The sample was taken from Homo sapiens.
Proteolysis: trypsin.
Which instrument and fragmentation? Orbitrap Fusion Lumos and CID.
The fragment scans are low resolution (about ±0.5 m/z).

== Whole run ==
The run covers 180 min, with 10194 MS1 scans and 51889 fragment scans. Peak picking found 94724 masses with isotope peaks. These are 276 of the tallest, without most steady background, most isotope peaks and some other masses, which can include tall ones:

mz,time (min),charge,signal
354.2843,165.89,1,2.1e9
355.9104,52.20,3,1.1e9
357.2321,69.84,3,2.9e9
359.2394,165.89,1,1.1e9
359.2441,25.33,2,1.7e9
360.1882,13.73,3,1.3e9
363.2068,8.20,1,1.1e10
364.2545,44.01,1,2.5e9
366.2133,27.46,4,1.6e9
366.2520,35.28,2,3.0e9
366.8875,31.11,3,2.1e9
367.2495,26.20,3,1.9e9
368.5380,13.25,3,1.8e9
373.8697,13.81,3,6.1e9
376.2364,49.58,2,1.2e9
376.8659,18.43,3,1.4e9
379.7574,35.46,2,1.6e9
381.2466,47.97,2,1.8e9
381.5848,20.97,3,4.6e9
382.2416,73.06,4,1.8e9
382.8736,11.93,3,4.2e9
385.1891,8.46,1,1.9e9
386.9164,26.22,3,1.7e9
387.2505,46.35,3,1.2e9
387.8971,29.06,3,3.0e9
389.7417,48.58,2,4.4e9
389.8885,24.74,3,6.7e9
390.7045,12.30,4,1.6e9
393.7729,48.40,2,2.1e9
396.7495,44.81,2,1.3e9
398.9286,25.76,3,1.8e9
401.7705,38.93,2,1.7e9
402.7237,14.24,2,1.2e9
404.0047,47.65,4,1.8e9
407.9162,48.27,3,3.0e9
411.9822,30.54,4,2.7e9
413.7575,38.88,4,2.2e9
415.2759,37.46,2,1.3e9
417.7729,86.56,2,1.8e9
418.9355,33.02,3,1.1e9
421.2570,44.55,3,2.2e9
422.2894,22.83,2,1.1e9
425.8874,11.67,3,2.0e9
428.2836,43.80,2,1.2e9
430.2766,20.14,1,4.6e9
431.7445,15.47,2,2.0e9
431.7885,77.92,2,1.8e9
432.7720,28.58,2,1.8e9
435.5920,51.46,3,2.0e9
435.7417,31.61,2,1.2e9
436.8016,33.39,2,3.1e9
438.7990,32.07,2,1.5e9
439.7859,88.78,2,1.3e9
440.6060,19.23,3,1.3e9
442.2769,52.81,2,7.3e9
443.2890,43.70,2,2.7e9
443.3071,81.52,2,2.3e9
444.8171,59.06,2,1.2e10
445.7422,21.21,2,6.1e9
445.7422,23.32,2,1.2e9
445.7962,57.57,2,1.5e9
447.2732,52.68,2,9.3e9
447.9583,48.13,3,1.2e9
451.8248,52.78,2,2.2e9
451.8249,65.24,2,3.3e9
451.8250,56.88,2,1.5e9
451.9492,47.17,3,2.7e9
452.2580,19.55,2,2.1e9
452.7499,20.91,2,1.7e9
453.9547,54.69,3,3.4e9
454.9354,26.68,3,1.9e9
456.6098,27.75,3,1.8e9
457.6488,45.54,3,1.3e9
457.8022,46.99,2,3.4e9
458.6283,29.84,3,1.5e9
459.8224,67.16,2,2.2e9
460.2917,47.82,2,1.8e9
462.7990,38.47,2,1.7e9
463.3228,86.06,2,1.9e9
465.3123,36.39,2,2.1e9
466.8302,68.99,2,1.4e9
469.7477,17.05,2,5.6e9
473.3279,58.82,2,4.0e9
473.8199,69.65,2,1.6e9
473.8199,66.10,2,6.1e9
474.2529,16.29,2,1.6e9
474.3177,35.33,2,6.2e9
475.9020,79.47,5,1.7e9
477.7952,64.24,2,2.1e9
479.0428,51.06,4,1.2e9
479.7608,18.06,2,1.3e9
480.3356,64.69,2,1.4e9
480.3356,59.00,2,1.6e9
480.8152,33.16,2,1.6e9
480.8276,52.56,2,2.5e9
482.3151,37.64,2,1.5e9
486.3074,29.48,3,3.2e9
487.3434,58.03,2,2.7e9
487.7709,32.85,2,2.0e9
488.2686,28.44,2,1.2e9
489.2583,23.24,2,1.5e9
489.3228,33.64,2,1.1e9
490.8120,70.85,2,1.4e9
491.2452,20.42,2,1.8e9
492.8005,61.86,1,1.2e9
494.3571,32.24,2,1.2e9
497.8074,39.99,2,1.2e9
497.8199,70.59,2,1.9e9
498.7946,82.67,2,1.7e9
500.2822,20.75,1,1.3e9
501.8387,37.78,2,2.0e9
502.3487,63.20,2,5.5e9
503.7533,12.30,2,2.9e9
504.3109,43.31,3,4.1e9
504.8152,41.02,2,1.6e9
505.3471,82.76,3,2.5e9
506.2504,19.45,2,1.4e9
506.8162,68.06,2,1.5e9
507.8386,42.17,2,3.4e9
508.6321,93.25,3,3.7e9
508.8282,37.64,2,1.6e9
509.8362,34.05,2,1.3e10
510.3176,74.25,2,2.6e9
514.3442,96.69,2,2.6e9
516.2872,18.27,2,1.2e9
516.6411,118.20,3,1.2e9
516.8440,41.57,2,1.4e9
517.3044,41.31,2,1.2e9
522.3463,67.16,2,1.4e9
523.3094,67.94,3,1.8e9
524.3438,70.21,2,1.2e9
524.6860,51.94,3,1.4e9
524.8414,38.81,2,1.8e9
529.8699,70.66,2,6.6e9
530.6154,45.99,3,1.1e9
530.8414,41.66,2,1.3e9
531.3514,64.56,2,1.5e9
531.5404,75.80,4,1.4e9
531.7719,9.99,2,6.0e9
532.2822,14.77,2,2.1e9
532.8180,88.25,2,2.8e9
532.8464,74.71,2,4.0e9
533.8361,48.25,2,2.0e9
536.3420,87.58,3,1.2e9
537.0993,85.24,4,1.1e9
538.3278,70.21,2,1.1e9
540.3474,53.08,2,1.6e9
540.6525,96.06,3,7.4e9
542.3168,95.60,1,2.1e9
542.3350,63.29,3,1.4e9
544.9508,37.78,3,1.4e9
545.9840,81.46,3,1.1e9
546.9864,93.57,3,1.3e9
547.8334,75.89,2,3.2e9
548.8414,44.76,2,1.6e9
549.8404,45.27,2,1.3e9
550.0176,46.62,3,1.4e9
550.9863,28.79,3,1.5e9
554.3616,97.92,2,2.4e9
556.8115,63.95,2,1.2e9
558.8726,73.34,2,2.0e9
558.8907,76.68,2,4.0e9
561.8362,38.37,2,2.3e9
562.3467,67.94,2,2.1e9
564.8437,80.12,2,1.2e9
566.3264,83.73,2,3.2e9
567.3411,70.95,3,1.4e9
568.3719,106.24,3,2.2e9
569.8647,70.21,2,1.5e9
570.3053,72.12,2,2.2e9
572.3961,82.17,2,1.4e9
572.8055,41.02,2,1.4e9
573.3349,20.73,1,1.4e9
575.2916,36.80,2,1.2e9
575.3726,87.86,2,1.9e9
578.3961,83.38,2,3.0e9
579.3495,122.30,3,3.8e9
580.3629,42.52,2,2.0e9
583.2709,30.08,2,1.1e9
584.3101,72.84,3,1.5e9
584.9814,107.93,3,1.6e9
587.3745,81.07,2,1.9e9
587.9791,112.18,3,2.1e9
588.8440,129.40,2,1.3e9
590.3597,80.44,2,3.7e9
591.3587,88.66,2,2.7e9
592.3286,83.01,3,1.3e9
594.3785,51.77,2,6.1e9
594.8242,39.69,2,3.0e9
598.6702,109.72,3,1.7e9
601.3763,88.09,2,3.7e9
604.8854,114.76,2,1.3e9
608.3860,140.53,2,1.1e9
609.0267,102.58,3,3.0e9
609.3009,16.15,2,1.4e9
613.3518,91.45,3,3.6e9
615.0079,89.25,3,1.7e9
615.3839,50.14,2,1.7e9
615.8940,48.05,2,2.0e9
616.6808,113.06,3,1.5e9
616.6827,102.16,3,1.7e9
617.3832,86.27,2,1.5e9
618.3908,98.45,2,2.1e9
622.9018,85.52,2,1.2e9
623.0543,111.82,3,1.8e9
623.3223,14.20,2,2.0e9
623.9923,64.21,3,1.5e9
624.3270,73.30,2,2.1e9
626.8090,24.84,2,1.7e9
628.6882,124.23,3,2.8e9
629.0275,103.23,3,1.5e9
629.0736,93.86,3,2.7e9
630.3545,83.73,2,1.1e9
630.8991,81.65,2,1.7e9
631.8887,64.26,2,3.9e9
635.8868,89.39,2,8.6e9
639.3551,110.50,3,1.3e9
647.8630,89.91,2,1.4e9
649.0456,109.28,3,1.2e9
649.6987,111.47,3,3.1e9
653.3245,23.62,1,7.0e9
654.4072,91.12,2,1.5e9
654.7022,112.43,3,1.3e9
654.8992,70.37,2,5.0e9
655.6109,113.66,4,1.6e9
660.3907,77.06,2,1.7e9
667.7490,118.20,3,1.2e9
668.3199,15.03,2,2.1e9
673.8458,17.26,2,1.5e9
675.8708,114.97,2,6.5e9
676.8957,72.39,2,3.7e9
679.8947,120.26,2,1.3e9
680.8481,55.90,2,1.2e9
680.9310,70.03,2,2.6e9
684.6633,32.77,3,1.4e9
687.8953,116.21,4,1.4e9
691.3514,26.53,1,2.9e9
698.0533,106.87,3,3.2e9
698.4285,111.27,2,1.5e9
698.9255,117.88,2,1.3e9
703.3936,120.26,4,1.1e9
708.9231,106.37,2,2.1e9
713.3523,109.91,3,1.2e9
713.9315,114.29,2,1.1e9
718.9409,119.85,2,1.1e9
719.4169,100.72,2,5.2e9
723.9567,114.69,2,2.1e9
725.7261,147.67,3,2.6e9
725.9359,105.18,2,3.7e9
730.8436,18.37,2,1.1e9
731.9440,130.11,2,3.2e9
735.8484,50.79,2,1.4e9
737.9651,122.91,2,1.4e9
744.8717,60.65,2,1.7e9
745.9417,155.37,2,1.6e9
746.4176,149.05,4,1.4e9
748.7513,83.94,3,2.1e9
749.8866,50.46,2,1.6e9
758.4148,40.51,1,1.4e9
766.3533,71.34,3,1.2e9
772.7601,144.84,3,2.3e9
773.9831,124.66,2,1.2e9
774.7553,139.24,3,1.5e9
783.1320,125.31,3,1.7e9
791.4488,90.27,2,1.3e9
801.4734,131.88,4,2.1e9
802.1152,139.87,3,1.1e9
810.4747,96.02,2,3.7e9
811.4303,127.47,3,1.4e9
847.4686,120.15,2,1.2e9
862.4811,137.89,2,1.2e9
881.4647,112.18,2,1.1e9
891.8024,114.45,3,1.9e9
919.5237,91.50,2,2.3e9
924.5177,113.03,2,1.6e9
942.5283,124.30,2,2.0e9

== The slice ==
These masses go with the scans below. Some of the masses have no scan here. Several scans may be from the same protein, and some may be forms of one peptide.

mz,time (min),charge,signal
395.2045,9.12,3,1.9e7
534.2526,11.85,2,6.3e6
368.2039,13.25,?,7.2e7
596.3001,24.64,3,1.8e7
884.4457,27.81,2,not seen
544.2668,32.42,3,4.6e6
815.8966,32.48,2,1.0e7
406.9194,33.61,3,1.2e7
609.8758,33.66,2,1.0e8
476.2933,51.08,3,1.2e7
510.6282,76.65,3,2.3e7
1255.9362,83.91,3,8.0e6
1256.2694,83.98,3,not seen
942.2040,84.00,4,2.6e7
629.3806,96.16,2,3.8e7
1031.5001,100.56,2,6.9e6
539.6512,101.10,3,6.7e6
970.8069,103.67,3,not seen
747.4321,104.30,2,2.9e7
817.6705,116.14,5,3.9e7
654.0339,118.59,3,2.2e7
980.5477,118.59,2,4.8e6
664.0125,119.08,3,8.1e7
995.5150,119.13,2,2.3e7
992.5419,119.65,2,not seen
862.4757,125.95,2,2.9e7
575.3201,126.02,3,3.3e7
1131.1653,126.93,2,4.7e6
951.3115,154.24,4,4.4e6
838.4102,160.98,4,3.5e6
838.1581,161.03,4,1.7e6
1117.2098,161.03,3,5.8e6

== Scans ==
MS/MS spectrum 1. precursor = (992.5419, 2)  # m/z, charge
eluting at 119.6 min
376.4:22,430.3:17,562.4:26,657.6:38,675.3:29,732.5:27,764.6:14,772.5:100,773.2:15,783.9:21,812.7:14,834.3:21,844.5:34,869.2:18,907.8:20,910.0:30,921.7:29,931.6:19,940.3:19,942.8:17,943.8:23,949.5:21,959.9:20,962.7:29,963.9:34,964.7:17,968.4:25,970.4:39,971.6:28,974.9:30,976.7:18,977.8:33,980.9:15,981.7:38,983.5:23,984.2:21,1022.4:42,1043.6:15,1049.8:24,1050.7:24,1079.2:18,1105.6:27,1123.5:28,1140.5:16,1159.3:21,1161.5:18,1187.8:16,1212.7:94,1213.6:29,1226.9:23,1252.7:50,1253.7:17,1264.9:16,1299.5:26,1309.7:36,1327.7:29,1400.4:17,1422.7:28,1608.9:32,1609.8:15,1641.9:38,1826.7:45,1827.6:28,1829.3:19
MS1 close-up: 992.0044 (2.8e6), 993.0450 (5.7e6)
Leading candidate: [+229.1629]-LSVQDYSTEGLWK[+229.1629]
How sure: confident, 99%
Alternative assignments: n/a
Peaks accounted for: b5 at 772.5 | y8 at 1212.7 | b9 at 1252.7 | y12 at 1641.9 | b10 at 1309.7 | y5-NH3 at 844.5 | b12 at 1608.9 | y8 iso1 at 1213.6 | y9 at 1327.7 | y6 at 962.7 | y3 at 675.3 | b11 at 1422.7 | b8 at 1123.5 | y4 at 732.5 | b8-H2O at 1105.6 | y2 at 562.4 | p-H2O(2+) at 983.5 | y1 at 376.4 | b2 at 430.3 | b9 iso1 at 1253.7 | b12 iso1 at 1609.8

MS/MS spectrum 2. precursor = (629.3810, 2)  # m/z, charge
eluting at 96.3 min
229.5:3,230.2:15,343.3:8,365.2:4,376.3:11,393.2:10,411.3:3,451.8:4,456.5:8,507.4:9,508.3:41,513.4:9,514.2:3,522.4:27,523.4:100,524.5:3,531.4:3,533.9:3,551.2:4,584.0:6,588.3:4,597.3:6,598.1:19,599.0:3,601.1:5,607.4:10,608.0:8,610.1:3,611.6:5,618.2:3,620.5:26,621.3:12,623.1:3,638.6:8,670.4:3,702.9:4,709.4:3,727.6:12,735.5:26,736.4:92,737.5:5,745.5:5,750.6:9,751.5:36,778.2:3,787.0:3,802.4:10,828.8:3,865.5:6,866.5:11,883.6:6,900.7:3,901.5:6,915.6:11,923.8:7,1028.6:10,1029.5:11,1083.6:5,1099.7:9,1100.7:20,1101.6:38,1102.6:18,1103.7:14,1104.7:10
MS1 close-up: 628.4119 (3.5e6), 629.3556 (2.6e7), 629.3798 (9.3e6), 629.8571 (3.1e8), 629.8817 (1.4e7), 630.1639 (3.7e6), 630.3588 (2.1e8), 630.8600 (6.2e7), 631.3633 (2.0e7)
Leading candidate: [+229.1629]-LLGITPVC[+57.0215]R
How sure: probable, 90%
Alternative assignments: n/a
Peaks accounted for: p-H2O(2+) at 620.5 | b5 at 727.6 | y8 at 915.6 | y7 at 802.4 | b3 at 513.4 | b1 at 343.3 | b2 at 456.5 | b7 at 923.8 | b8 at 1083.6 | y6 at 745.5 | b5-H2O at 709.4 | y4 at 531.4

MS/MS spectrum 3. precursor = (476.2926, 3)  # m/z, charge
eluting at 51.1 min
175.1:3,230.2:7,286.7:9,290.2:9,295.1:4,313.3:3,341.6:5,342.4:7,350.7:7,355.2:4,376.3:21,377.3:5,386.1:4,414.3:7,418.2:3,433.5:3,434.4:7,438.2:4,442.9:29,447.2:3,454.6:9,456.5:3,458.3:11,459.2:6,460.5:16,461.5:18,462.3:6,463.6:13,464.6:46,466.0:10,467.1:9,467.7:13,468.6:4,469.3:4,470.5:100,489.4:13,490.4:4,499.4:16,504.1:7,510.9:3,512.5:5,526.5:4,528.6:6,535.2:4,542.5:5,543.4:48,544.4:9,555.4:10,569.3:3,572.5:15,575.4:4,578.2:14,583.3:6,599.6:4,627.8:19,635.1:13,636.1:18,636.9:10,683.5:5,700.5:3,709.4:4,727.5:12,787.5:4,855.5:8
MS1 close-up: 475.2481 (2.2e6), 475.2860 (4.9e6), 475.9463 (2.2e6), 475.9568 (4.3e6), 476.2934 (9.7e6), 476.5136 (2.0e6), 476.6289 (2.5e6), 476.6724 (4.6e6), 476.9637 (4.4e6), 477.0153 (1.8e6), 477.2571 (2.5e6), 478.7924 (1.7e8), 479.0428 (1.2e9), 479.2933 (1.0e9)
Leading candidate: [+229.1629]-LSLEEHIK[+229.1629]
How sure: probable, 90%
Alternative assignments: n/a
Peaks accounted for: b3 at 543.4 | y5(2+) at 442.9 | y1 at 376.3 | y6(2+) at 499.4 | y2 at 489.4 | b3 iso1 at 544.4 | y1 iso1 at 377.3 | y2 iso1 at 490.4

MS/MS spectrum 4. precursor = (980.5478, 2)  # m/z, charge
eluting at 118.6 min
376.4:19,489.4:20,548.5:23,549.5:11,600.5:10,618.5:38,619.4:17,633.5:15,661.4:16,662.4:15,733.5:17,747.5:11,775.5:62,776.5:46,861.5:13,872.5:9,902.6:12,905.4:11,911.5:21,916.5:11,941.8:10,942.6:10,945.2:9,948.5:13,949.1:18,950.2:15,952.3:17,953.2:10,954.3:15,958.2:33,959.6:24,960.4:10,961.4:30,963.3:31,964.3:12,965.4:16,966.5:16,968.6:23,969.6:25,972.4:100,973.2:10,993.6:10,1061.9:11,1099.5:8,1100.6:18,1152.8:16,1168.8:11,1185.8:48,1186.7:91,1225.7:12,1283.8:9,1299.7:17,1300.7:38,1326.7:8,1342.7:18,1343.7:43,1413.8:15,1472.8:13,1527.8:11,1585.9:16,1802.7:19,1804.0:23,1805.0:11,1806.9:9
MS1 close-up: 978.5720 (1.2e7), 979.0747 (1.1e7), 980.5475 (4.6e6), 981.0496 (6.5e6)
Leading candidate: [+229.1629]-GFNLNPLNQDELK[+229.1629]
How sure: confident, 99%
Alternative assignments: n/a
Peaks accounted for: b5 at 775.5 | y8 at 1185.8 | y3 at 618.5 | b7-NH3 at 968.6 | b3 at 548.5 | y2 at 489.4 | y1 at 376.4 | b10 at 1342.7 | y9 at 1299.7 | y3 iso1 at 619.4 | y4 at 733.5 | b4 at 661.4 | a4 at 633.5 | y5 at 861.5 | a5 at 747.5 | y3-H2O at 600.5 | b6 at 872.5 | b8 at 1099.5

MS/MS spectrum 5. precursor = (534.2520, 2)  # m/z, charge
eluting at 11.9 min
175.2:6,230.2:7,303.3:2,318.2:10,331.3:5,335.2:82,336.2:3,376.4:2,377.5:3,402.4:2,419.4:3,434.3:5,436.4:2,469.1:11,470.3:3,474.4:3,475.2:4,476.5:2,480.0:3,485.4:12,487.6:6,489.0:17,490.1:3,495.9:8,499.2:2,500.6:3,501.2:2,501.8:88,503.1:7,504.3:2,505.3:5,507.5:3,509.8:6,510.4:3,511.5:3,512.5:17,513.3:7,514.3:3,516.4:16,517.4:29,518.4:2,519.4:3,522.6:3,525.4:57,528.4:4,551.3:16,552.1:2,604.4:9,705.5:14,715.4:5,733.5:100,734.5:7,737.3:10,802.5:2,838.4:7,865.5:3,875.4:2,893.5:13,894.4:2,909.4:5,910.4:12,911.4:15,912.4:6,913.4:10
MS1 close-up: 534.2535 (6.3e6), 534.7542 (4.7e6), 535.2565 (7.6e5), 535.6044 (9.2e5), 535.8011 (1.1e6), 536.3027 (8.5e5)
Leading candidate: [+229.1629]-TGESEC[+57.0215]R
How sure: confident, 98%
Alternative assignments: n/a
Peaks accounted for: b5 at 733.5 | y2 at 335.2 | p-H2O(2+) at 525.4 | b3 at 517.4 | y4 at 551.3 | b6 at 893.5 | y6 at 737.3 | y2-NH3 at 318.2 | b4 at 604.4 | b5 iso1 at 734.5 | y1 at 175.2 | b5-H2O at 715.4 | b1 at 331.3 | b3 iso1 at 518.4 | b6-H2O at 875.4 | b6 iso1 at 894.4 | a1 at 303.3 | y4 iso1 at 552.1

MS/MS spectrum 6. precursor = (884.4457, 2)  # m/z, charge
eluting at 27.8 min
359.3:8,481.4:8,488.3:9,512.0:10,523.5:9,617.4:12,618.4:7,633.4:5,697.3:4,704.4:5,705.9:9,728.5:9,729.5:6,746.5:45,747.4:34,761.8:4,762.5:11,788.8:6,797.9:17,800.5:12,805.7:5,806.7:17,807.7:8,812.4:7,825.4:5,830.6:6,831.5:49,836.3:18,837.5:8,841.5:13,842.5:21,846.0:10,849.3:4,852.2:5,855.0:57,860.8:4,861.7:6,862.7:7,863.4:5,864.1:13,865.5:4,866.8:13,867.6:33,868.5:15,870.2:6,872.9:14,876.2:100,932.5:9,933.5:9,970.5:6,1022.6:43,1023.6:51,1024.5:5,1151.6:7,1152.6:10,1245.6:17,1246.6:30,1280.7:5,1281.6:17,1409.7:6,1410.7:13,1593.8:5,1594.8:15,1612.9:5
Leading candidate: [+229.1629]-HRPSEADEEELAR
How sure: confident, 99%
Alternative assignments: n/a
Peaks accounted for: y6 at 746.5 | b7 at 1022.6 | y11 at 1245.6 | y5 at 617.4 | b7(2+) at 512.0 | y6-H2O at 728.5 | b2 at 523.5 | y4 at 488.3 | y8 at 932.5 | y3 at 359.3 | b8 at 1151.6 | b10 at 1409.7 | b12 at 1593.8 | b9 at 1280.7

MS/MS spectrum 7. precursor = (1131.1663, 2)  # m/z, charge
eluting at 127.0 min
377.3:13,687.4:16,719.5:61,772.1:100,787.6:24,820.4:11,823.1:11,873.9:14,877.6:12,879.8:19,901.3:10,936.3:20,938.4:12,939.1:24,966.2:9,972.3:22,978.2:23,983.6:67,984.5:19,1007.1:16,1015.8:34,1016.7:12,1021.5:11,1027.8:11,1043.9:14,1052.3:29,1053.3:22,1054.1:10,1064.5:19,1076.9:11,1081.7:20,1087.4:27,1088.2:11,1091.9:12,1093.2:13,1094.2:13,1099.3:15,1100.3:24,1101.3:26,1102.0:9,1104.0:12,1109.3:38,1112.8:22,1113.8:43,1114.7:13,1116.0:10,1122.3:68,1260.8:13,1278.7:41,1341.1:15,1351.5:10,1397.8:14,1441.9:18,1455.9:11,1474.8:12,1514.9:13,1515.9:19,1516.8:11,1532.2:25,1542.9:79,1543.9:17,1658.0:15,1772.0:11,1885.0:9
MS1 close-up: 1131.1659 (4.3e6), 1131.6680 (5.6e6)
Leading candidate: [+229.1629]-FLNDTTK[+229.1629]PVGLLLSER
How sure: confident, 99%
Alternative assignments: n/a
Peaks accounted for: y12(2+) at 772.1 | y12 at 1542.9 | p-H2O(2+) at 1122.3 | y9 at 983.6 | b4 at 719.5 | b7 at 1278.7 | y7 at 787.6 | b13(2+) at 936.3 | y9 iso1 at 984.5 | b12(2+) at 879.8 | y11 at 1441.9 | y12 iso1 at 1543.9 | y10 at 1341.1 | y13 at 1658.0 | b7-H2O at 1260.8 | b1 at 377.3 | b10-NH3 at 1514.9 | b9 at 1474.8 | b5 at 820.4 | b11(2+) at 823.1 | y14 at 1772.0 | y15 at 1885.0

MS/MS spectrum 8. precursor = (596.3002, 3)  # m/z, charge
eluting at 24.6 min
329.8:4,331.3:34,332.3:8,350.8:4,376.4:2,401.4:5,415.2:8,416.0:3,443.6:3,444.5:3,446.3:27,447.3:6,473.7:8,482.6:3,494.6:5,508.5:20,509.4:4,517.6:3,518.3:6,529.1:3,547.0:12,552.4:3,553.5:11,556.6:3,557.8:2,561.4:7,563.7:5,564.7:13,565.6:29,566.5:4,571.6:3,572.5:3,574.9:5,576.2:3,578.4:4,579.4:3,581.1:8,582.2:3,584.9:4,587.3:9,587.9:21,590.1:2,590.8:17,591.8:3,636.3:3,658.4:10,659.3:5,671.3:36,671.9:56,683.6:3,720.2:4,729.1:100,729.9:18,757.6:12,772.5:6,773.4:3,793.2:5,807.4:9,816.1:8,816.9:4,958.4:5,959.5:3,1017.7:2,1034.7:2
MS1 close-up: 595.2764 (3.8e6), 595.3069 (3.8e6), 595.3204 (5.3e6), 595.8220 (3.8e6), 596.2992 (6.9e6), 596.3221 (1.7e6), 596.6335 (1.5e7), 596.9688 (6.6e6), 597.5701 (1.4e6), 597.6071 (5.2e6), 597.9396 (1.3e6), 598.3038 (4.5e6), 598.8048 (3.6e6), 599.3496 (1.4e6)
Leading candidate: [+229.1629]-RSVQEGENPDDGVR
How sure: confident, 99%
Alternative assignments: n/a
Peaks accounted for: b11(2+) at 729.1 | b10(2+) at 671.3 | y3 at 331.3 | b8(2+) at 565.6 | y4 at 446.3 | b7(2+) at 508.5 | b12(2+) at 757.6 | y6 at 658.4 | b13(2+) at 807.4 | b5(2+) at 415.2 | y5 at 561.4 | y7 at 772.5 | y4 iso1 at 447.3 | y6 iso1 at 659.3 | y7 iso1 at 773.4 | b3 at 572.5

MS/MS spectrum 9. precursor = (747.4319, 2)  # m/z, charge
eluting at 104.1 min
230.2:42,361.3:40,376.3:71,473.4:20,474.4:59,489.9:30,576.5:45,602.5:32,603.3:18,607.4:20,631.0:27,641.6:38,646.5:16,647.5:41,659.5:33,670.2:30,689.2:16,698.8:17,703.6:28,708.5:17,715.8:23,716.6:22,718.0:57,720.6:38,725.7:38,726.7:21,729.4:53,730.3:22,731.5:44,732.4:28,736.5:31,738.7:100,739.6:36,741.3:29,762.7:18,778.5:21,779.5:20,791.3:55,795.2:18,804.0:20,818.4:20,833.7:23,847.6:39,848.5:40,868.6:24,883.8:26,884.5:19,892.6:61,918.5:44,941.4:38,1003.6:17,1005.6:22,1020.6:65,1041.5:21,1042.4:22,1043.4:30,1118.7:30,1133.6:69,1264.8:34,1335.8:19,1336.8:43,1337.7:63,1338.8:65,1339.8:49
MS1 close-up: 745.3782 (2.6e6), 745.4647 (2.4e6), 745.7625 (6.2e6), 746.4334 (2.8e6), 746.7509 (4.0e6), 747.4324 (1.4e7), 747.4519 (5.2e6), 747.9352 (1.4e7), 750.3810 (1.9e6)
Leading candidate: [+229.1629]-MLQNMASIK[+229.1629]
How sure: confident, 99%
Alternative assignments: n/a
Peaks accounted for: p-H2O(2+) at 738.7 | y1 at 376.3 | y8 at 1133.6 | y7 at 1020.6 | y6 at 892.6 | b2 at 474.4 | y3 at 576.5 | b6 at 918.5 | y4 at 647.5 | b1 at 361.3 | b5 at 847.6 | b3 at 602.5 | b8 at 1118.7 | b7 at 1005.6 | y5 at 778.5 | y7-NH3 at 1003.6

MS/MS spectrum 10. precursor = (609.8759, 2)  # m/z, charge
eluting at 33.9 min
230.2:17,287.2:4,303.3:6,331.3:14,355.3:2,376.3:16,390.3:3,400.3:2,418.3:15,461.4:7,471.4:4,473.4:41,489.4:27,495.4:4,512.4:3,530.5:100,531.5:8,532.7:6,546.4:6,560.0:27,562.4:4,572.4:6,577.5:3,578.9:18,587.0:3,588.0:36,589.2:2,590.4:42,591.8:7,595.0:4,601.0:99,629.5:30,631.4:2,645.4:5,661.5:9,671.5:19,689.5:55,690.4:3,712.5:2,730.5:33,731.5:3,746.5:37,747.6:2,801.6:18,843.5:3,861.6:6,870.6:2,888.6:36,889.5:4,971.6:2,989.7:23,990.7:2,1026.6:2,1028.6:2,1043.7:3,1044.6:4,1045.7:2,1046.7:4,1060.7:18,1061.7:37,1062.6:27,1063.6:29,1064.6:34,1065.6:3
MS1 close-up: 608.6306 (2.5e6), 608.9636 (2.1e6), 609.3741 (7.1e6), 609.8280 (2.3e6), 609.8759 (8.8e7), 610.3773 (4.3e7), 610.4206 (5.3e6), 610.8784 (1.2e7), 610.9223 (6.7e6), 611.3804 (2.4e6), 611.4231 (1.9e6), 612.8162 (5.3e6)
Leading candidate: [+229.1629]-TSATVGPK[+229.1629]
How sure: confident, 99%
Alternative assignments: n/a
Peaks accounted for: y3 at 530.5 | p-H2O(2+) at 601.0 | b5 at 689.5 | b4 at 590.4 | y2 at 473.4 | b6 at 746.5 | y7 at 888.6 | y5 at 730.5 | y4 at 629.5 | b3 at 489.4 | b5-H2O at 671.5 | y6 at 801.6 | y1 at 376.3 | b2 at 418.3 | b1 at 331.3 | a5 at 661.5 | y3 iso1 at 531.5 | a3 at 461.4 | a1 at 303.3 | b4-H2O at 572.4 | b3-H2O at 471.4 | a4 at 562.4 | y7 iso1 at 889.5 | y3-H2O at 512.4 | a2 at 390.3 | b7 at 843.5 | y5 iso1 at 731.5 | b5 iso1 at 690.4 | b2-H2O at 400.3 | y7-H2O at 870.6 | y5-H2O at 712.5 | b6 iso1 at 747.6

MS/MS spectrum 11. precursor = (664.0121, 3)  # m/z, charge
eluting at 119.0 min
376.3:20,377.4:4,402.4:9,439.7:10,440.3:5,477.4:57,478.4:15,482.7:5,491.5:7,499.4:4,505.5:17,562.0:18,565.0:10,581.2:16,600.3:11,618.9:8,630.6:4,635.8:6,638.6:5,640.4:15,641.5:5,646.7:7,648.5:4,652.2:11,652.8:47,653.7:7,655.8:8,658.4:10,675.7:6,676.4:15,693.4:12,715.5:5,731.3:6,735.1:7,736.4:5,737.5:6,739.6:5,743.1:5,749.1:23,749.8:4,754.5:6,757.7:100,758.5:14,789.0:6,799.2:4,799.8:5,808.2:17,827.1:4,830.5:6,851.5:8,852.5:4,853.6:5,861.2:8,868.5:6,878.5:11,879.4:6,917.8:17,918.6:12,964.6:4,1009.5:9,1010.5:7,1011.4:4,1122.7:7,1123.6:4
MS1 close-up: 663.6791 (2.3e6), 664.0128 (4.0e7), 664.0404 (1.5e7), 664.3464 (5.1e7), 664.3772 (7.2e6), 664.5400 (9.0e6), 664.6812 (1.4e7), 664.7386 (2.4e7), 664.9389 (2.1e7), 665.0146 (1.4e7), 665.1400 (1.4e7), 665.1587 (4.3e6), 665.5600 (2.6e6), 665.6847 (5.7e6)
Leading candidate: [+229.1629]-NAWNYMLNNYTK[+229.1629]
How sure: confident, 99%
Alternative assignments: n/a
Peaks accounted for: b10(2+) at 757.7 | y2 at 477.4 | y1 at 376.3 | b7(2+) at 562.0 | b11(2+) at 808.2 | b6(2+) at 505.5 | y3 at 640.4 | y2 iso1 at 478.4 | b5 at 878.5 | p-H2O(3+) at 658.4 | b6 at 1009.5 | b8(2+) at 618.9 | y5-NH3 at 851.5 | b7 at 1122.7 | y6(2+) at 491.5 | y4 at 754.5 | b5 iso1 at 879.4 | y5 at 868.5 | b4 at 715.5 | y4-H2O at 736.4 | y3 iso1 at 641.5 | y8(2+) at 638.6 | y1 iso1 at 377.4 | y6-NH3 at 964.6 | b7 iso1 at 1123.6 | y5-NH3 iso1 at 852.5

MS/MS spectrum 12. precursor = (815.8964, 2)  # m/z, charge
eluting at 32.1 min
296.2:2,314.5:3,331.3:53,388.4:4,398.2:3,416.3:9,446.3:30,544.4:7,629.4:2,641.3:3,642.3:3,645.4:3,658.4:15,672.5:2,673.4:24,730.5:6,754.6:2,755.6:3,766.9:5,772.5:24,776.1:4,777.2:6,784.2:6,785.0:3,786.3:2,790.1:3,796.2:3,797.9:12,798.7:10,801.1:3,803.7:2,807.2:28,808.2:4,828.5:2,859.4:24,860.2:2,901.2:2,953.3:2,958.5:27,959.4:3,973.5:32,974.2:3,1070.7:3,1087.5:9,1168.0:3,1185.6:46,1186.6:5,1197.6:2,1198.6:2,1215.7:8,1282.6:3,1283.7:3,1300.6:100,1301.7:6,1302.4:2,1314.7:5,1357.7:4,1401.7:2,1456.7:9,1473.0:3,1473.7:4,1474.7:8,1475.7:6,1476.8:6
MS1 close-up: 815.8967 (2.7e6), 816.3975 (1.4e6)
Compared with scan 8, this peptide measures about 156.10 Da lighter. The peaks in common include that scan's y3, y4, y6 and y7. Moved by the same mass: that scan's b3 to 416.3 (b2 here).
Leading candidate: [+229.1629]-SVQEGENPDDGVR
How sure: confident, 99%
Alternative assignments: n/a
Peaks accounted for: b10 at 1300.6 | y3 at 331.3 | b9 at 1185.6 | b7 at 973.5 | y4 at 446.3 | p-H2O(2+) at 807.2 | y9 at 958.5 | b4 at 673.4 | b6 at 859.4 | y7 at 772.5 | y6 at 658.4 | b2 at 416.3 | b12 at 1456.7 | y10 at 1087.5 | y11 at 1215.7 | b10 iso1 at 1301.7 | b5 at 730.5 | b9 iso1 at 1186.6 | y12 at 1314.7 | a2 at 388.4 | b11 at 1357.7 | y9 iso1 at 959.4 | b10-H2O at 1282.6 | b8 at 1070.7 | a4 at 645.4 | y6-NH3 at 641.3 | y11-H2O at 1197.6

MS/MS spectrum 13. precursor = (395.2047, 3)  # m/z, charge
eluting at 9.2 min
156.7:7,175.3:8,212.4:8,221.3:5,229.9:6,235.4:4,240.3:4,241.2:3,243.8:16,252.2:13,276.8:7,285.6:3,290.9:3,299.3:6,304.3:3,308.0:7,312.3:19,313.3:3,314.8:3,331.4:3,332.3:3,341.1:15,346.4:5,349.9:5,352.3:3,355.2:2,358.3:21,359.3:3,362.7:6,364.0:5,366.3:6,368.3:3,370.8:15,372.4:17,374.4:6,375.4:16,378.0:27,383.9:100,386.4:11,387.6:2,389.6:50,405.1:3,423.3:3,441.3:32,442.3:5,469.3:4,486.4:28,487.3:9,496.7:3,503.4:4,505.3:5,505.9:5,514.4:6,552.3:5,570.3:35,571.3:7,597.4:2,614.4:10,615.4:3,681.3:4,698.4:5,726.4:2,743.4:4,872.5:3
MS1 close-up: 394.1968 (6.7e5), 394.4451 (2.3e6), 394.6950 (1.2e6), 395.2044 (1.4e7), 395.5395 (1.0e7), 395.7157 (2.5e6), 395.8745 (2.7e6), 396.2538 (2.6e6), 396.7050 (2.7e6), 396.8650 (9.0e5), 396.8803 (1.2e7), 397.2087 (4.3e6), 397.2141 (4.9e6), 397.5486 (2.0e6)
Leading candidate: [+229.1629]-QQQEEHR
How sure: confident, 99%
Alternative assignments: n/a
Peaks accounted for: p-H2O(3+) at 389.6 | y4 at 570.3 | y3 at 441.3 | b2 at 486.4 | b1 at 358.3 | y2 at 312.3 | b4(2+) at 372.4 | b2(2+) at 243.8 | b3 at 614.4 | b2 iso1 at 487.3 | y1 at 175.3 | y4 iso1 at 571.3 | b6(2+) at 505.3 | y5 at 698.4 | y5(2+) at 349.9 | y3 iso1 at 442.3 | b4 at 743.4 | b2-NH3 at 469.3 | y3-H2O at 423.3 | b1 iso1 at 359.3 | b3 iso1 at 615.4 | b5 at 872.5 | b3-NH3 at 597.4

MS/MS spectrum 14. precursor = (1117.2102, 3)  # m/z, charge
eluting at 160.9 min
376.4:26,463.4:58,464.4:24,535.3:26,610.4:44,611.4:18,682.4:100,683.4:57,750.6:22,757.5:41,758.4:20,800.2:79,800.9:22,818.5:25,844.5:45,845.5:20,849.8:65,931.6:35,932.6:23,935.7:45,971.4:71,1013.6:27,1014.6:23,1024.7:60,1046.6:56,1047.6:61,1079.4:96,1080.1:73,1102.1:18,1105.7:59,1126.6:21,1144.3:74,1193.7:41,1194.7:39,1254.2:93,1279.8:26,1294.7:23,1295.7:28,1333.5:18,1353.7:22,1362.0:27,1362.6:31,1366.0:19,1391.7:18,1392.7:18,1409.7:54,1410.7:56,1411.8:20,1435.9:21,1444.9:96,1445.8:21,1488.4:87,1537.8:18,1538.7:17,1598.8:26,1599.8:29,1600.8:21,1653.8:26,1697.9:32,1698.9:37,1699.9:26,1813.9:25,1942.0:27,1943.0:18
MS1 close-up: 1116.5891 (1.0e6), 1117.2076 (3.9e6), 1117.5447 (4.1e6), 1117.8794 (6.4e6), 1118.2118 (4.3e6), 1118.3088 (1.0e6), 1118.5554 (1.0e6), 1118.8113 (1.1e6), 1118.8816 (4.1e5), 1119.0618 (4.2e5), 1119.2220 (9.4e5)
Leading candidate: [+229.1629]-SFAFPSFLEEDVVDGADTFDSSFFSK[+229.1629]
How sure: confident, 99%
Alternative assignments: n/a
Peaks accounted for: b4 at 682.4 | b18(2+) at 1079.4 | b16(2+) at 971.4 | b13(2+) at 849.8 | y2 at 463.4 | b4 iso1 at 683.4 | y7 at 1046.6 | y10 iso1 at 1410.7 | y10 at 1409.7 | y5 at 844.5 | b15(2+) at 935.7 | y3 at 610.4 | y8 at 1193.7 | y4 at 757.5 | y8 iso1 at 1194.7 | b13 iso1 at 1698.9 | y6 at 931.6 | b13 at 1697.9 | b12 iso1 at 1599.8 | b23-H2O(2+) at 1362.0 | b7 at 1013.6 | b3 at 535.3 | y1 at 376.4 | b12 at 1598.8 | y2 iso1 at 464.4 | y9 at 1294.7 | y6 iso1 at 932.6 | b11(2+) at 750.6 | b8 at 1126.6 | y5 iso1 at 845.5 | y4 iso1 at 758.4 | y3 iso1 at 611.4 | y10-H2O at 1391.7 | y12 at 1537.8 | y12 iso1 at 1538.7

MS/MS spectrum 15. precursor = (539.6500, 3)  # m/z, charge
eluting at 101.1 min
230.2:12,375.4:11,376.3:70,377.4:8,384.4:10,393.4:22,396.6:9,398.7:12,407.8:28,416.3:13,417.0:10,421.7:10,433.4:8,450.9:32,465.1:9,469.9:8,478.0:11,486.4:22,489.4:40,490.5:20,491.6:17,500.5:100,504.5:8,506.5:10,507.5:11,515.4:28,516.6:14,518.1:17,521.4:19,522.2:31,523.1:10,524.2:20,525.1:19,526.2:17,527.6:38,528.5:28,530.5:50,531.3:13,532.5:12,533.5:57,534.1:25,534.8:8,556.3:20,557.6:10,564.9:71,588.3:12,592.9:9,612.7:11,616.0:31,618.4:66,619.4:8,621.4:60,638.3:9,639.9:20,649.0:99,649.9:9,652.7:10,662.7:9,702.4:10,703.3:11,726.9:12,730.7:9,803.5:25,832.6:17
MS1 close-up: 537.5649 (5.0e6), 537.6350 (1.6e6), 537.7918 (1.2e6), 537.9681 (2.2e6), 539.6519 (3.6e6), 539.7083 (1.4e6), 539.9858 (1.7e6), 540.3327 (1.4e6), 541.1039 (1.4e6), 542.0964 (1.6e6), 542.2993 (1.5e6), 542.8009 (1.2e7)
Leading candidate: [+229.1629]-TFPNNPVELK[+229.1629]
How sure: confident, 99%
Alternative assignments: n/a
Peaks accounted for: b7(2+) at 500.5 | b8(2+) at 564.9 | y1 at 376.3 | y3 at 618.4 | b9(2+) at 621.4 | y2 at 489.4 | b6(2+) at 450.9 | y7(2+) at 522.2 | y5(2+) at 407.8 | b5 at 803.5 | y6(2+) at 465.1 | y1 iso1 at 377.4 | y3 iso1 at 619.4

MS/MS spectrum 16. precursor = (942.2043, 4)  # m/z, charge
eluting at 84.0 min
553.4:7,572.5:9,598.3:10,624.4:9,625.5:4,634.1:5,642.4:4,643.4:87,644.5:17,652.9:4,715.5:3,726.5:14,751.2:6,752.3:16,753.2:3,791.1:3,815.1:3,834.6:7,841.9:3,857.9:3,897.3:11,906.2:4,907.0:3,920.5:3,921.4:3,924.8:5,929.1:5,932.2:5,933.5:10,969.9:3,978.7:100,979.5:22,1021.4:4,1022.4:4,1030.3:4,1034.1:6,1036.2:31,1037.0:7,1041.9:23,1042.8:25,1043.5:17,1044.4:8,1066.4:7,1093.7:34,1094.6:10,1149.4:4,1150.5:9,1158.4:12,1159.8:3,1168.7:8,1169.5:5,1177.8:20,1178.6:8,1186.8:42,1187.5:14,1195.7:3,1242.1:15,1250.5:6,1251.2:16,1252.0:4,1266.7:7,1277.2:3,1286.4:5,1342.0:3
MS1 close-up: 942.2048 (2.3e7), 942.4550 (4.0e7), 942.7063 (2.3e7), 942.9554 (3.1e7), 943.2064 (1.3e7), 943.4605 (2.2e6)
Leading candidate: [+229.1629]-AAEAAPPTQEAQGETEPTEQAPDALEQAADTSRR
How sure: probable, 90%
Alternative assignments: n/a
Peaks accounted for: y18(2+) at 978.7 | b5 at 643.4 | y22(2+) at 1186.8 | y20(2+) at 1093.7 | y19(2+) at 1042.8 | y29(3+) at 1041.9 | b5 iso1 at 644.5 | b13(2+) at 726.5 | y21(2+) at 1158.4 | b10(2+) at 598.3 | b4 at 572.5 | b9 at 1066.4 | b11 at 1266.7 | y23(2+) at 1250.5 | y24(2+) at 1286.4 | b8-H2O at 920.5 | b10 at 1195.7

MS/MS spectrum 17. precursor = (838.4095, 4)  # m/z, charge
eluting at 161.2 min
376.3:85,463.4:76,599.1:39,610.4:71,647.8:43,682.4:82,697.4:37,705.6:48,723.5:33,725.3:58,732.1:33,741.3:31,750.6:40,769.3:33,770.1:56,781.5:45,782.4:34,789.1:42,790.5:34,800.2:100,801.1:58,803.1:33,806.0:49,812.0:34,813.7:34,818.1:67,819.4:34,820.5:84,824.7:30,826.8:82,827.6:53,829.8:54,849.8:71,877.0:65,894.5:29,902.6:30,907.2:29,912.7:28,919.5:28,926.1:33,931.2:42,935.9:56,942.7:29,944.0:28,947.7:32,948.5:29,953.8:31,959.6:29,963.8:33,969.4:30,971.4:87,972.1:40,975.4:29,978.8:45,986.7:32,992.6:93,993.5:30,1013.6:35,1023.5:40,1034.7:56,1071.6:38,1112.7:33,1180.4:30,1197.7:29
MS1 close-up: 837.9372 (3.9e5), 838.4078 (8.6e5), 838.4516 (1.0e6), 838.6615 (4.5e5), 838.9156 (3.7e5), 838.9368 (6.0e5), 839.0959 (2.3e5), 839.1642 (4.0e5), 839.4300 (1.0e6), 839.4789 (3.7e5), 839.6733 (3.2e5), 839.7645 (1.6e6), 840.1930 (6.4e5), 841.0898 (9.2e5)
Leading candidate: [+229.1629]-SFAFPSFLEEDVVDGADTFDSSFFSK[+229.1629] at M+1
How sure: confident, 99%
Alternative assignments: n/a
Peaks accounted for: b16(2+) at 971.4 | y1 at 376.3 | b4 at 682.4 | y13(2+) at 826.8 | y2 at 463.4 | y3 at 610.4 | b13(2+) at 849.8 | b7 at 1013.6 | y15(2+) at 926.1 | y18(2+) at 1112.7 | b14(2+) at 907.2

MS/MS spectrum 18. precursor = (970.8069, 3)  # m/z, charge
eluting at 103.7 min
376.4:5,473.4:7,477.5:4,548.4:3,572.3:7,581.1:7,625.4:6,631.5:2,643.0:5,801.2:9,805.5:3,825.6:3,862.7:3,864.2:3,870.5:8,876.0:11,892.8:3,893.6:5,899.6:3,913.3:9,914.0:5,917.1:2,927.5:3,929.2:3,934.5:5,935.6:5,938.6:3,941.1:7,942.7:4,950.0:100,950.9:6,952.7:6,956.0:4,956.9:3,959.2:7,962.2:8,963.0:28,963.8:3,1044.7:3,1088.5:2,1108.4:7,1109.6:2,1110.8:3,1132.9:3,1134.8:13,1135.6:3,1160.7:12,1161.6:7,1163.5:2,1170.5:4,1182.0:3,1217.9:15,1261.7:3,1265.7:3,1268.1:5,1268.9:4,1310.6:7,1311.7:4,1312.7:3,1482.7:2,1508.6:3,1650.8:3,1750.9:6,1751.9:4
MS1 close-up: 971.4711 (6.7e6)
Leading candidate: [+42.0106]-MEPATAPRPDMAPELTPEEEQATK[+229.1629]
How sure: confident, 99%
Alternative assignments: n/a
Peaks accounted for: b22(2+) at 1217.9 | y18(2+) at 1134.8 | y8 at 1160.7 | b16(2+) at 876.0 | y12(2+) at 801.2 | y23(3+) at 913.3 | y8 iso1 at 1161.6 | b5 at 572.3 | b12 at 1310.6 | b6-H2O at 625.4 | b16 at 1750.9 | y6 at 934.5 | b23(2+) at 1268.1 | y1 at 376.4 | b16 iso1 at 1751.9 | b12 iso1 at 1311.7 | y2 at 477.5 | y3 at 548.4 | y9 at 1261.7 | y5 at 805.5 | b15(2+) at 825.6 | b21(2+) at 1182.0 | y9(2+) at 631.5

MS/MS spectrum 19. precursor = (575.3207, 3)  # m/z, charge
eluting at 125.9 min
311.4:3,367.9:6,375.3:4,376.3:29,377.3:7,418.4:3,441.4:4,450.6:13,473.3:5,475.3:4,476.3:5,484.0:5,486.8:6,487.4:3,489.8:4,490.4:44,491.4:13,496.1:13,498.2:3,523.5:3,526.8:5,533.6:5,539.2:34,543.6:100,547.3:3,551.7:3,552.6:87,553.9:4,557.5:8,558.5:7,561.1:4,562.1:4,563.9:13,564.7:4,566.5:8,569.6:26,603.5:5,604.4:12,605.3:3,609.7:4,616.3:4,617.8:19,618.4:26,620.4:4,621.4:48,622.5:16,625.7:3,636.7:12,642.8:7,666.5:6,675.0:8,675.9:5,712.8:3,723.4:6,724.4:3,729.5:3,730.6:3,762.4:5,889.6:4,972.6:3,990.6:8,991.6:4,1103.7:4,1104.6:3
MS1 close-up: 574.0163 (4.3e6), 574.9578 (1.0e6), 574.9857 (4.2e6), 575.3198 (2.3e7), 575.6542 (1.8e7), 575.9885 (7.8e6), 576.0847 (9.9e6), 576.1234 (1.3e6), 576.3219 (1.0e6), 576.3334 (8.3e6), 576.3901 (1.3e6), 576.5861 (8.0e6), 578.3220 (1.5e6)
Leading candidate: [+229.1629]-DGTILC[+57.0215]TLMNK[+229.1629]
How sure: probable, 95%
Alternative assignments: n/a
Peaks accounted for: b8-H2O(2+) at 543.6 | b8(2+) at 552.6 | y3 at 621.4 | y2 at 490.4 | y1 at 376.3 | p-H2O(3+) at 569.6 | b9(2+) at 617.8 | y3 iso1 at 622.5 | b7(2+) at 496.1 | y2 iso1 at 491.4 | y3-NH3 at 604.4 | b10(2+) at 675.0 | b7 at 990.6 | y1 iso1 at 377.3 | y2-NH3 at 473.3 | b7 iso1 at 991.6 | b6 at 889.6 | b4 at 616.3 | a3 at 475.3 | b8 at 1103.7 | b5 at 729.5 | y3-NH3 iso1 at 605.3 | y5(2+) at 418.4 | b8 iso1 at 1104.6

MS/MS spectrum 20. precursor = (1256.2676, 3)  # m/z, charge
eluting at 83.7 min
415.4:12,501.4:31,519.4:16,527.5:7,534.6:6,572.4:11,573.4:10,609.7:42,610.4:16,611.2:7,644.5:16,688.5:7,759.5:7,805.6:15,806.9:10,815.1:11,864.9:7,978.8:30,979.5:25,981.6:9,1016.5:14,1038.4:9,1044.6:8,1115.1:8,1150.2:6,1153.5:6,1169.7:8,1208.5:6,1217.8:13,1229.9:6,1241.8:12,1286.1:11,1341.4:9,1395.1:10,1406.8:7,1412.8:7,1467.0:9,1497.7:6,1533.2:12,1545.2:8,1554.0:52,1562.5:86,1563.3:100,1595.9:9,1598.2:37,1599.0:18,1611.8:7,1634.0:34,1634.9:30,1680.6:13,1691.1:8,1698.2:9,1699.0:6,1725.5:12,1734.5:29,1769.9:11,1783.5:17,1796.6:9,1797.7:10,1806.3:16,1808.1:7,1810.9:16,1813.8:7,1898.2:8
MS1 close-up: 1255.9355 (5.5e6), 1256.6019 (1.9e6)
Leading candidate: [+229.1629]-AAEAAPPTQEAQGETEPTEQAPDALEQAADTSRR at M+1
How sure: unlikely, 30%
Alternative assignments: [+229.1629]-AAEAAPPTQEAQGETEPTEQ[+0.9840]APDALEQAADTSRR [unlikely, 20%]; [+229.1629]-AAEAAPPTQ[+0.9840]EAQGETEPTEQAPDALEQAADTSRR [unlikely, 15%]; [+229.1629]-AAEAAPPTQEAQGETEPTEQAPDALEQ[+0.9840]AADTSRR [unlikely, 5%]
Peaks accounted for, assuming the first: y29(2+) at 1562.5 | y11(2+) at 609.7 | y30(2+) at 1598.2 | b3 at 501.4 | y18(2+) at 978.8 | b16 at 1810.9 | y4 at 519.4 | y9-NH3 at 1016.5 | y11 or b22(2+) at 1217.8 | y23-H2O(2+) at 1241.8 | y15(2+) at 815.1 | b4 at 572.4 | y24(2+) at 1286.1 | b33(2+) at 1796.6 | y32(2+) at 1698.2 | y7-NH3 at 759.5 | y15-NH3 at 1611.8 | y13-NH3 at 1412.8 | y6-NH3 at 688.5

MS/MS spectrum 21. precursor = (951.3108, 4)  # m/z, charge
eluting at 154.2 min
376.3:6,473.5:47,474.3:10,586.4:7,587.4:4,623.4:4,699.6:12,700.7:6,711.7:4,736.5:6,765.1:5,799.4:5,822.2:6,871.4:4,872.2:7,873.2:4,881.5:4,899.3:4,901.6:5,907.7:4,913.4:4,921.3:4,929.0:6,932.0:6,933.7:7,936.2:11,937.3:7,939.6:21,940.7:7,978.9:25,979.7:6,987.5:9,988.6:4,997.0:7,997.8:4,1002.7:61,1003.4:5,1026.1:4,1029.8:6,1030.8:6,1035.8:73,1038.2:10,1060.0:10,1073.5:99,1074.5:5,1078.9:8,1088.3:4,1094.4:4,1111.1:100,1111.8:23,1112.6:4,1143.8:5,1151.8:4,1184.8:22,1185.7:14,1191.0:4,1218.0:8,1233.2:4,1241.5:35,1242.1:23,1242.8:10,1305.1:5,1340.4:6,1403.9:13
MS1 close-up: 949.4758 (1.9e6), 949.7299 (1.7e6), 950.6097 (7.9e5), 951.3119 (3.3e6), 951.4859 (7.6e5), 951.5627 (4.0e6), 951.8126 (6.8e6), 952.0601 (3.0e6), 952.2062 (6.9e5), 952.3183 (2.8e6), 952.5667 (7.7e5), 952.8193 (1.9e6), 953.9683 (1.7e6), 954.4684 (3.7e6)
Leading candidate: [+229.1629]-N[+0.9840]DEELNK[+229.1629]LLGGVTIAQGGVLPNIQAVLLPK[+229.1629]
How sure: possible, 50%
Alternative assignments: [+229.1629]-NDEELN[+0.9840]K[+229.1629]LLGGVTIAQGGVLPNIQAVLLPK[+229.1629] [unlikely, 35%]
These differ only in where the modification sits.
Peaks accounted for, assuming the first: y8 at 1111.1 | y2 at 473.5 | b20(2+) at 1241.5 | b14(2+) at 978.9 | y23-H2O(2+) at 1242.1 | b19(2+) at 1184.8 | y4 at 699.6 | y2 iso1 at 474.3 | y3 at 586.4 | y1 at 376.3 | b11(2+) at 822.2 | y4 iso1 at 700.7 | b9(2+) at 765.1

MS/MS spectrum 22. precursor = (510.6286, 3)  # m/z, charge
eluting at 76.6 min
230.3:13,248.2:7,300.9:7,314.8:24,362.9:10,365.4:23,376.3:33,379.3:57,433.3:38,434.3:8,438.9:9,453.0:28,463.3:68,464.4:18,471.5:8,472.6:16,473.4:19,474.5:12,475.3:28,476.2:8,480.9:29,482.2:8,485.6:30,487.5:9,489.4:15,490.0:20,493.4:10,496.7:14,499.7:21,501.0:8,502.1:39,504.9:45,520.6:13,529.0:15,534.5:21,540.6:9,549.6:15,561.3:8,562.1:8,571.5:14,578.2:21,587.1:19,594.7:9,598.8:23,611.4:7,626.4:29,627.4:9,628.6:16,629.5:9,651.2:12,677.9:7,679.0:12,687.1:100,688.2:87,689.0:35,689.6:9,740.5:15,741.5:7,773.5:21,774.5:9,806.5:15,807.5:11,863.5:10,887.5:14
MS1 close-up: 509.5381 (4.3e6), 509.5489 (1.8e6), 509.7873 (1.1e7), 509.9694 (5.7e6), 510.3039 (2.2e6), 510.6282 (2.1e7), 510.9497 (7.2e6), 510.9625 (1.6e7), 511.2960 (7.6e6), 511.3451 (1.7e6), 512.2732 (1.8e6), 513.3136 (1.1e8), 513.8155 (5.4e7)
Leading candidate: [+229.1629]-RLEEFYSK[+229.1629]
How sure: confident, 99%
Alternative assignments: n/a
Peaks accounted for: y2 at 463.3 | b4(2+) at 379.3 | p-H2O(3+) at 504.9 | y1 at 376.3 | y3 at 626.4 | b5(2+) at 453.0 | b3(2+) at 314.8 | b6(2+) at 534.5 | y4 at 773.5 | y2 iso1 at 464.4 | y3 iso1 at 627.4 | y4 iso1 at 774.5 | a2 at 471.5 | b3-NH3 at 611.4

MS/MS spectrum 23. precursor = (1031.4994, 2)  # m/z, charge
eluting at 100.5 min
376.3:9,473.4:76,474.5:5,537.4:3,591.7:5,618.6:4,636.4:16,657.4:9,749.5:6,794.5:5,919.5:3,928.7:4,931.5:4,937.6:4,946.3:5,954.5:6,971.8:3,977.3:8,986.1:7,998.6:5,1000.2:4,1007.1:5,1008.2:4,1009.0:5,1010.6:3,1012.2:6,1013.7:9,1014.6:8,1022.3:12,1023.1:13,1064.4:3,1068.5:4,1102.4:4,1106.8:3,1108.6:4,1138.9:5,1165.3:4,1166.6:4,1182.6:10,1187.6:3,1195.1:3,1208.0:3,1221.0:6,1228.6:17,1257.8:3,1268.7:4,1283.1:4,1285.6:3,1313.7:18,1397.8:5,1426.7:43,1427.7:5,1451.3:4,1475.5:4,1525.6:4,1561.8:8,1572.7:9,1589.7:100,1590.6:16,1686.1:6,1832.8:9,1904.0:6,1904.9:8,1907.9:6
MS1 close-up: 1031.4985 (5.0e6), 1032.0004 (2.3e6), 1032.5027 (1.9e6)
Leading candidate: [+229.1629]-FC[+57.0215]QEC[+57.0215]NNMLYPK[+229.1629]
How sure: confident, 99%
Alternative assignments: n/a
Peaks accounted for: b10 at 1589.7 | y2 at 473.4 | b9 at 1426.7 | b8 at 1313.7 | b10 iso1 at 1590.6 | y3 at 636.4 | p-H2O(2+) at 1022.3 | b7 at 1182.6 | y1 at 376.3 | b10-NH3 at 1572.7 | y4 at 749.5 | b5 at 954.5 | b4 at 794.5 | y9 at 1397.8 | b9 iso1 at 1427.7 | y2 iso1 at 474.5 | y8 at 1268.7 | b6 at 1068.5 | y7 at 1108.6 | a8 at 1285.6 | b2 at 537.4

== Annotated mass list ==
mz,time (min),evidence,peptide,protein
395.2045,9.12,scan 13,[+229.1629]-QQQEEHR,DST
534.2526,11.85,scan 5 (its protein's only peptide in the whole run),[+229.1629]-TGESEC[+57.0215]R,ARHGEF3 (rests on one peptide)
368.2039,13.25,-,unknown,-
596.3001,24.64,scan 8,[+229.1629]-RSVQEGENPDDGVR,RBM34
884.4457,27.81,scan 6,[+229.1629]-HRPSEADEEELAR,AP3D1
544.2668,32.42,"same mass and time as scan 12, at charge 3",[+229.1629]-SVQEGENPDDGVR,RBM34
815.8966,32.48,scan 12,[+229.1629]-SVQEGENPDDGVR,RBM34
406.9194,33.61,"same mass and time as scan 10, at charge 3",[+229.1629]-TSATVGPK[+229.1629],H2AX
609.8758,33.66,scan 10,[+229.1629]-TSATVGPK[+229.1629],H2AX
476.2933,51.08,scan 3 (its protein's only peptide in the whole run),[+229.1629]-LSLEEHIK[+229.1629],CCSER1 (rests on one peptide)
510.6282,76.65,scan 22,[+229.1629]-RLEEFYSK[+229.1629],DST
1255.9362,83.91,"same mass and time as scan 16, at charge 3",[+229.1629]-AAEAAPPTQEAQGETEPTEQAPDALEQAADTSRR,CCAR2
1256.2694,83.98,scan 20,[+229.1629]-AAEAAPPTQEAQGETEPTEQAPDALEQAADTSRR at M+1 (only a guess),"CCAR2, if the peptide is right"
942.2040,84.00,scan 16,[+229.1629]-AAEAAPPTQEAQGETEPTEQAPDALEQAADTSRR,CCAR2
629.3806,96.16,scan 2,[+229.1629]-LLGITPVC[+57.0215]R,RARS2
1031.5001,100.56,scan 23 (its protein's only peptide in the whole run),[+229.1629]-FC[+57.0215]QEC[+57.0215]NNMLYPK[+229.1629],POLR2I (rests on one peptide)
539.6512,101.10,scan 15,[+229.1629]-TFPNNPVELK[+229.1629],DST
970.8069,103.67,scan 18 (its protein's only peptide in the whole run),[+42.0106]-MEPATAPRPDMAPELTPEEEQATK[+229.1629],PTPN9 (rests on one peptide)
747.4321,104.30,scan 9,[+229.1629]-MLQNMASIK[+229.1629],RARS2
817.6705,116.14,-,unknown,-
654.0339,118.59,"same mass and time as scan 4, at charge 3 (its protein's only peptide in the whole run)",[+229.1629]-GFNLNPLNQDELK[+229.1629],PDRG1 (rests on one peptide)
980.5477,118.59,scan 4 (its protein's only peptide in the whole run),[+229.1629]-GFNLNPLNQDELK[+229.1629],PDRG1 (rests on one peptide)
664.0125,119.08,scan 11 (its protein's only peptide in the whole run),[+229.1629]-NAWNYMLNNYTK[+229.1629],MSMO1 (rests on one peptide)
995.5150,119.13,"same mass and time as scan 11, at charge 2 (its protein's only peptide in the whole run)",[+229.1629]-NAWNYMLNNYTK[+229.1629],MSMO1 (rests on one peptide)
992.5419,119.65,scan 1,[+229.1629]-LSVQDYSTEGLWK[+229.1629],DST
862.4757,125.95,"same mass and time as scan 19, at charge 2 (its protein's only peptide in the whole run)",[+229.1629]-DGTILC[+57.0215]TLMNK[+229.1629],CNN2 (rests on one peptide)
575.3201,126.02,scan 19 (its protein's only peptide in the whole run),[+229.1629]-DGTILC[+57.0215]TLMNK[+229.1629],CNN2 (rests on one peptide)
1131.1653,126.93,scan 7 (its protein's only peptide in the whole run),[+229.1629]-FLNDTTK[+229.1629]PVGLLLSER,BCCIP (rests on one peptide)
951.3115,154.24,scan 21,[+229.1629]-N[+0.9840]DEELNK[+229.1629]LLGGVTIAQGGVLPNIQAVLLPK[+229.1629] (only a guess),"H2AX (or a close relative), if the peptide is right"
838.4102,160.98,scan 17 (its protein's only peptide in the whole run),[+229.1629]-SFAFPSFLEEDVVDGADTFDSSFFSK[+229.1629] at M+1,RHBDF2 (rests on one peptide)
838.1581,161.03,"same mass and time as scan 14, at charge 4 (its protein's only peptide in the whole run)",[+229.1629]-SFAFPSFLEEDVVDGADTFDSSFFSK[+229.1629],RHBDF2 (rests on one peptide)
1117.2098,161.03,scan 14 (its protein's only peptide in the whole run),[+229.1629]-SFAFPSFLEEDVVDGADTFDSSFFSK[+229.1629],RHBDF2 (rests on one peptide)

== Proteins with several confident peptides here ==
- Scans 1, 13, 15 and 22: 4 peptides of Dystonin (DST, Q03001). These scans cover residues 298-307, 5282-5289, 5636-5648 and 5975-5981 of its 7570 residues.
- Scans 2 and 9: 2 peptides of Probable arginine--tRNA ligase, mitochondrial (RARS2, Q5T160). These scans cover residues 404-412 and 569-577 of its 578 residues.
- Scans 8 and 12: 2 peptides of RNA-binding protein 34 (RBM34, P42696). These scans cover residues 13-26 of its 430 residues.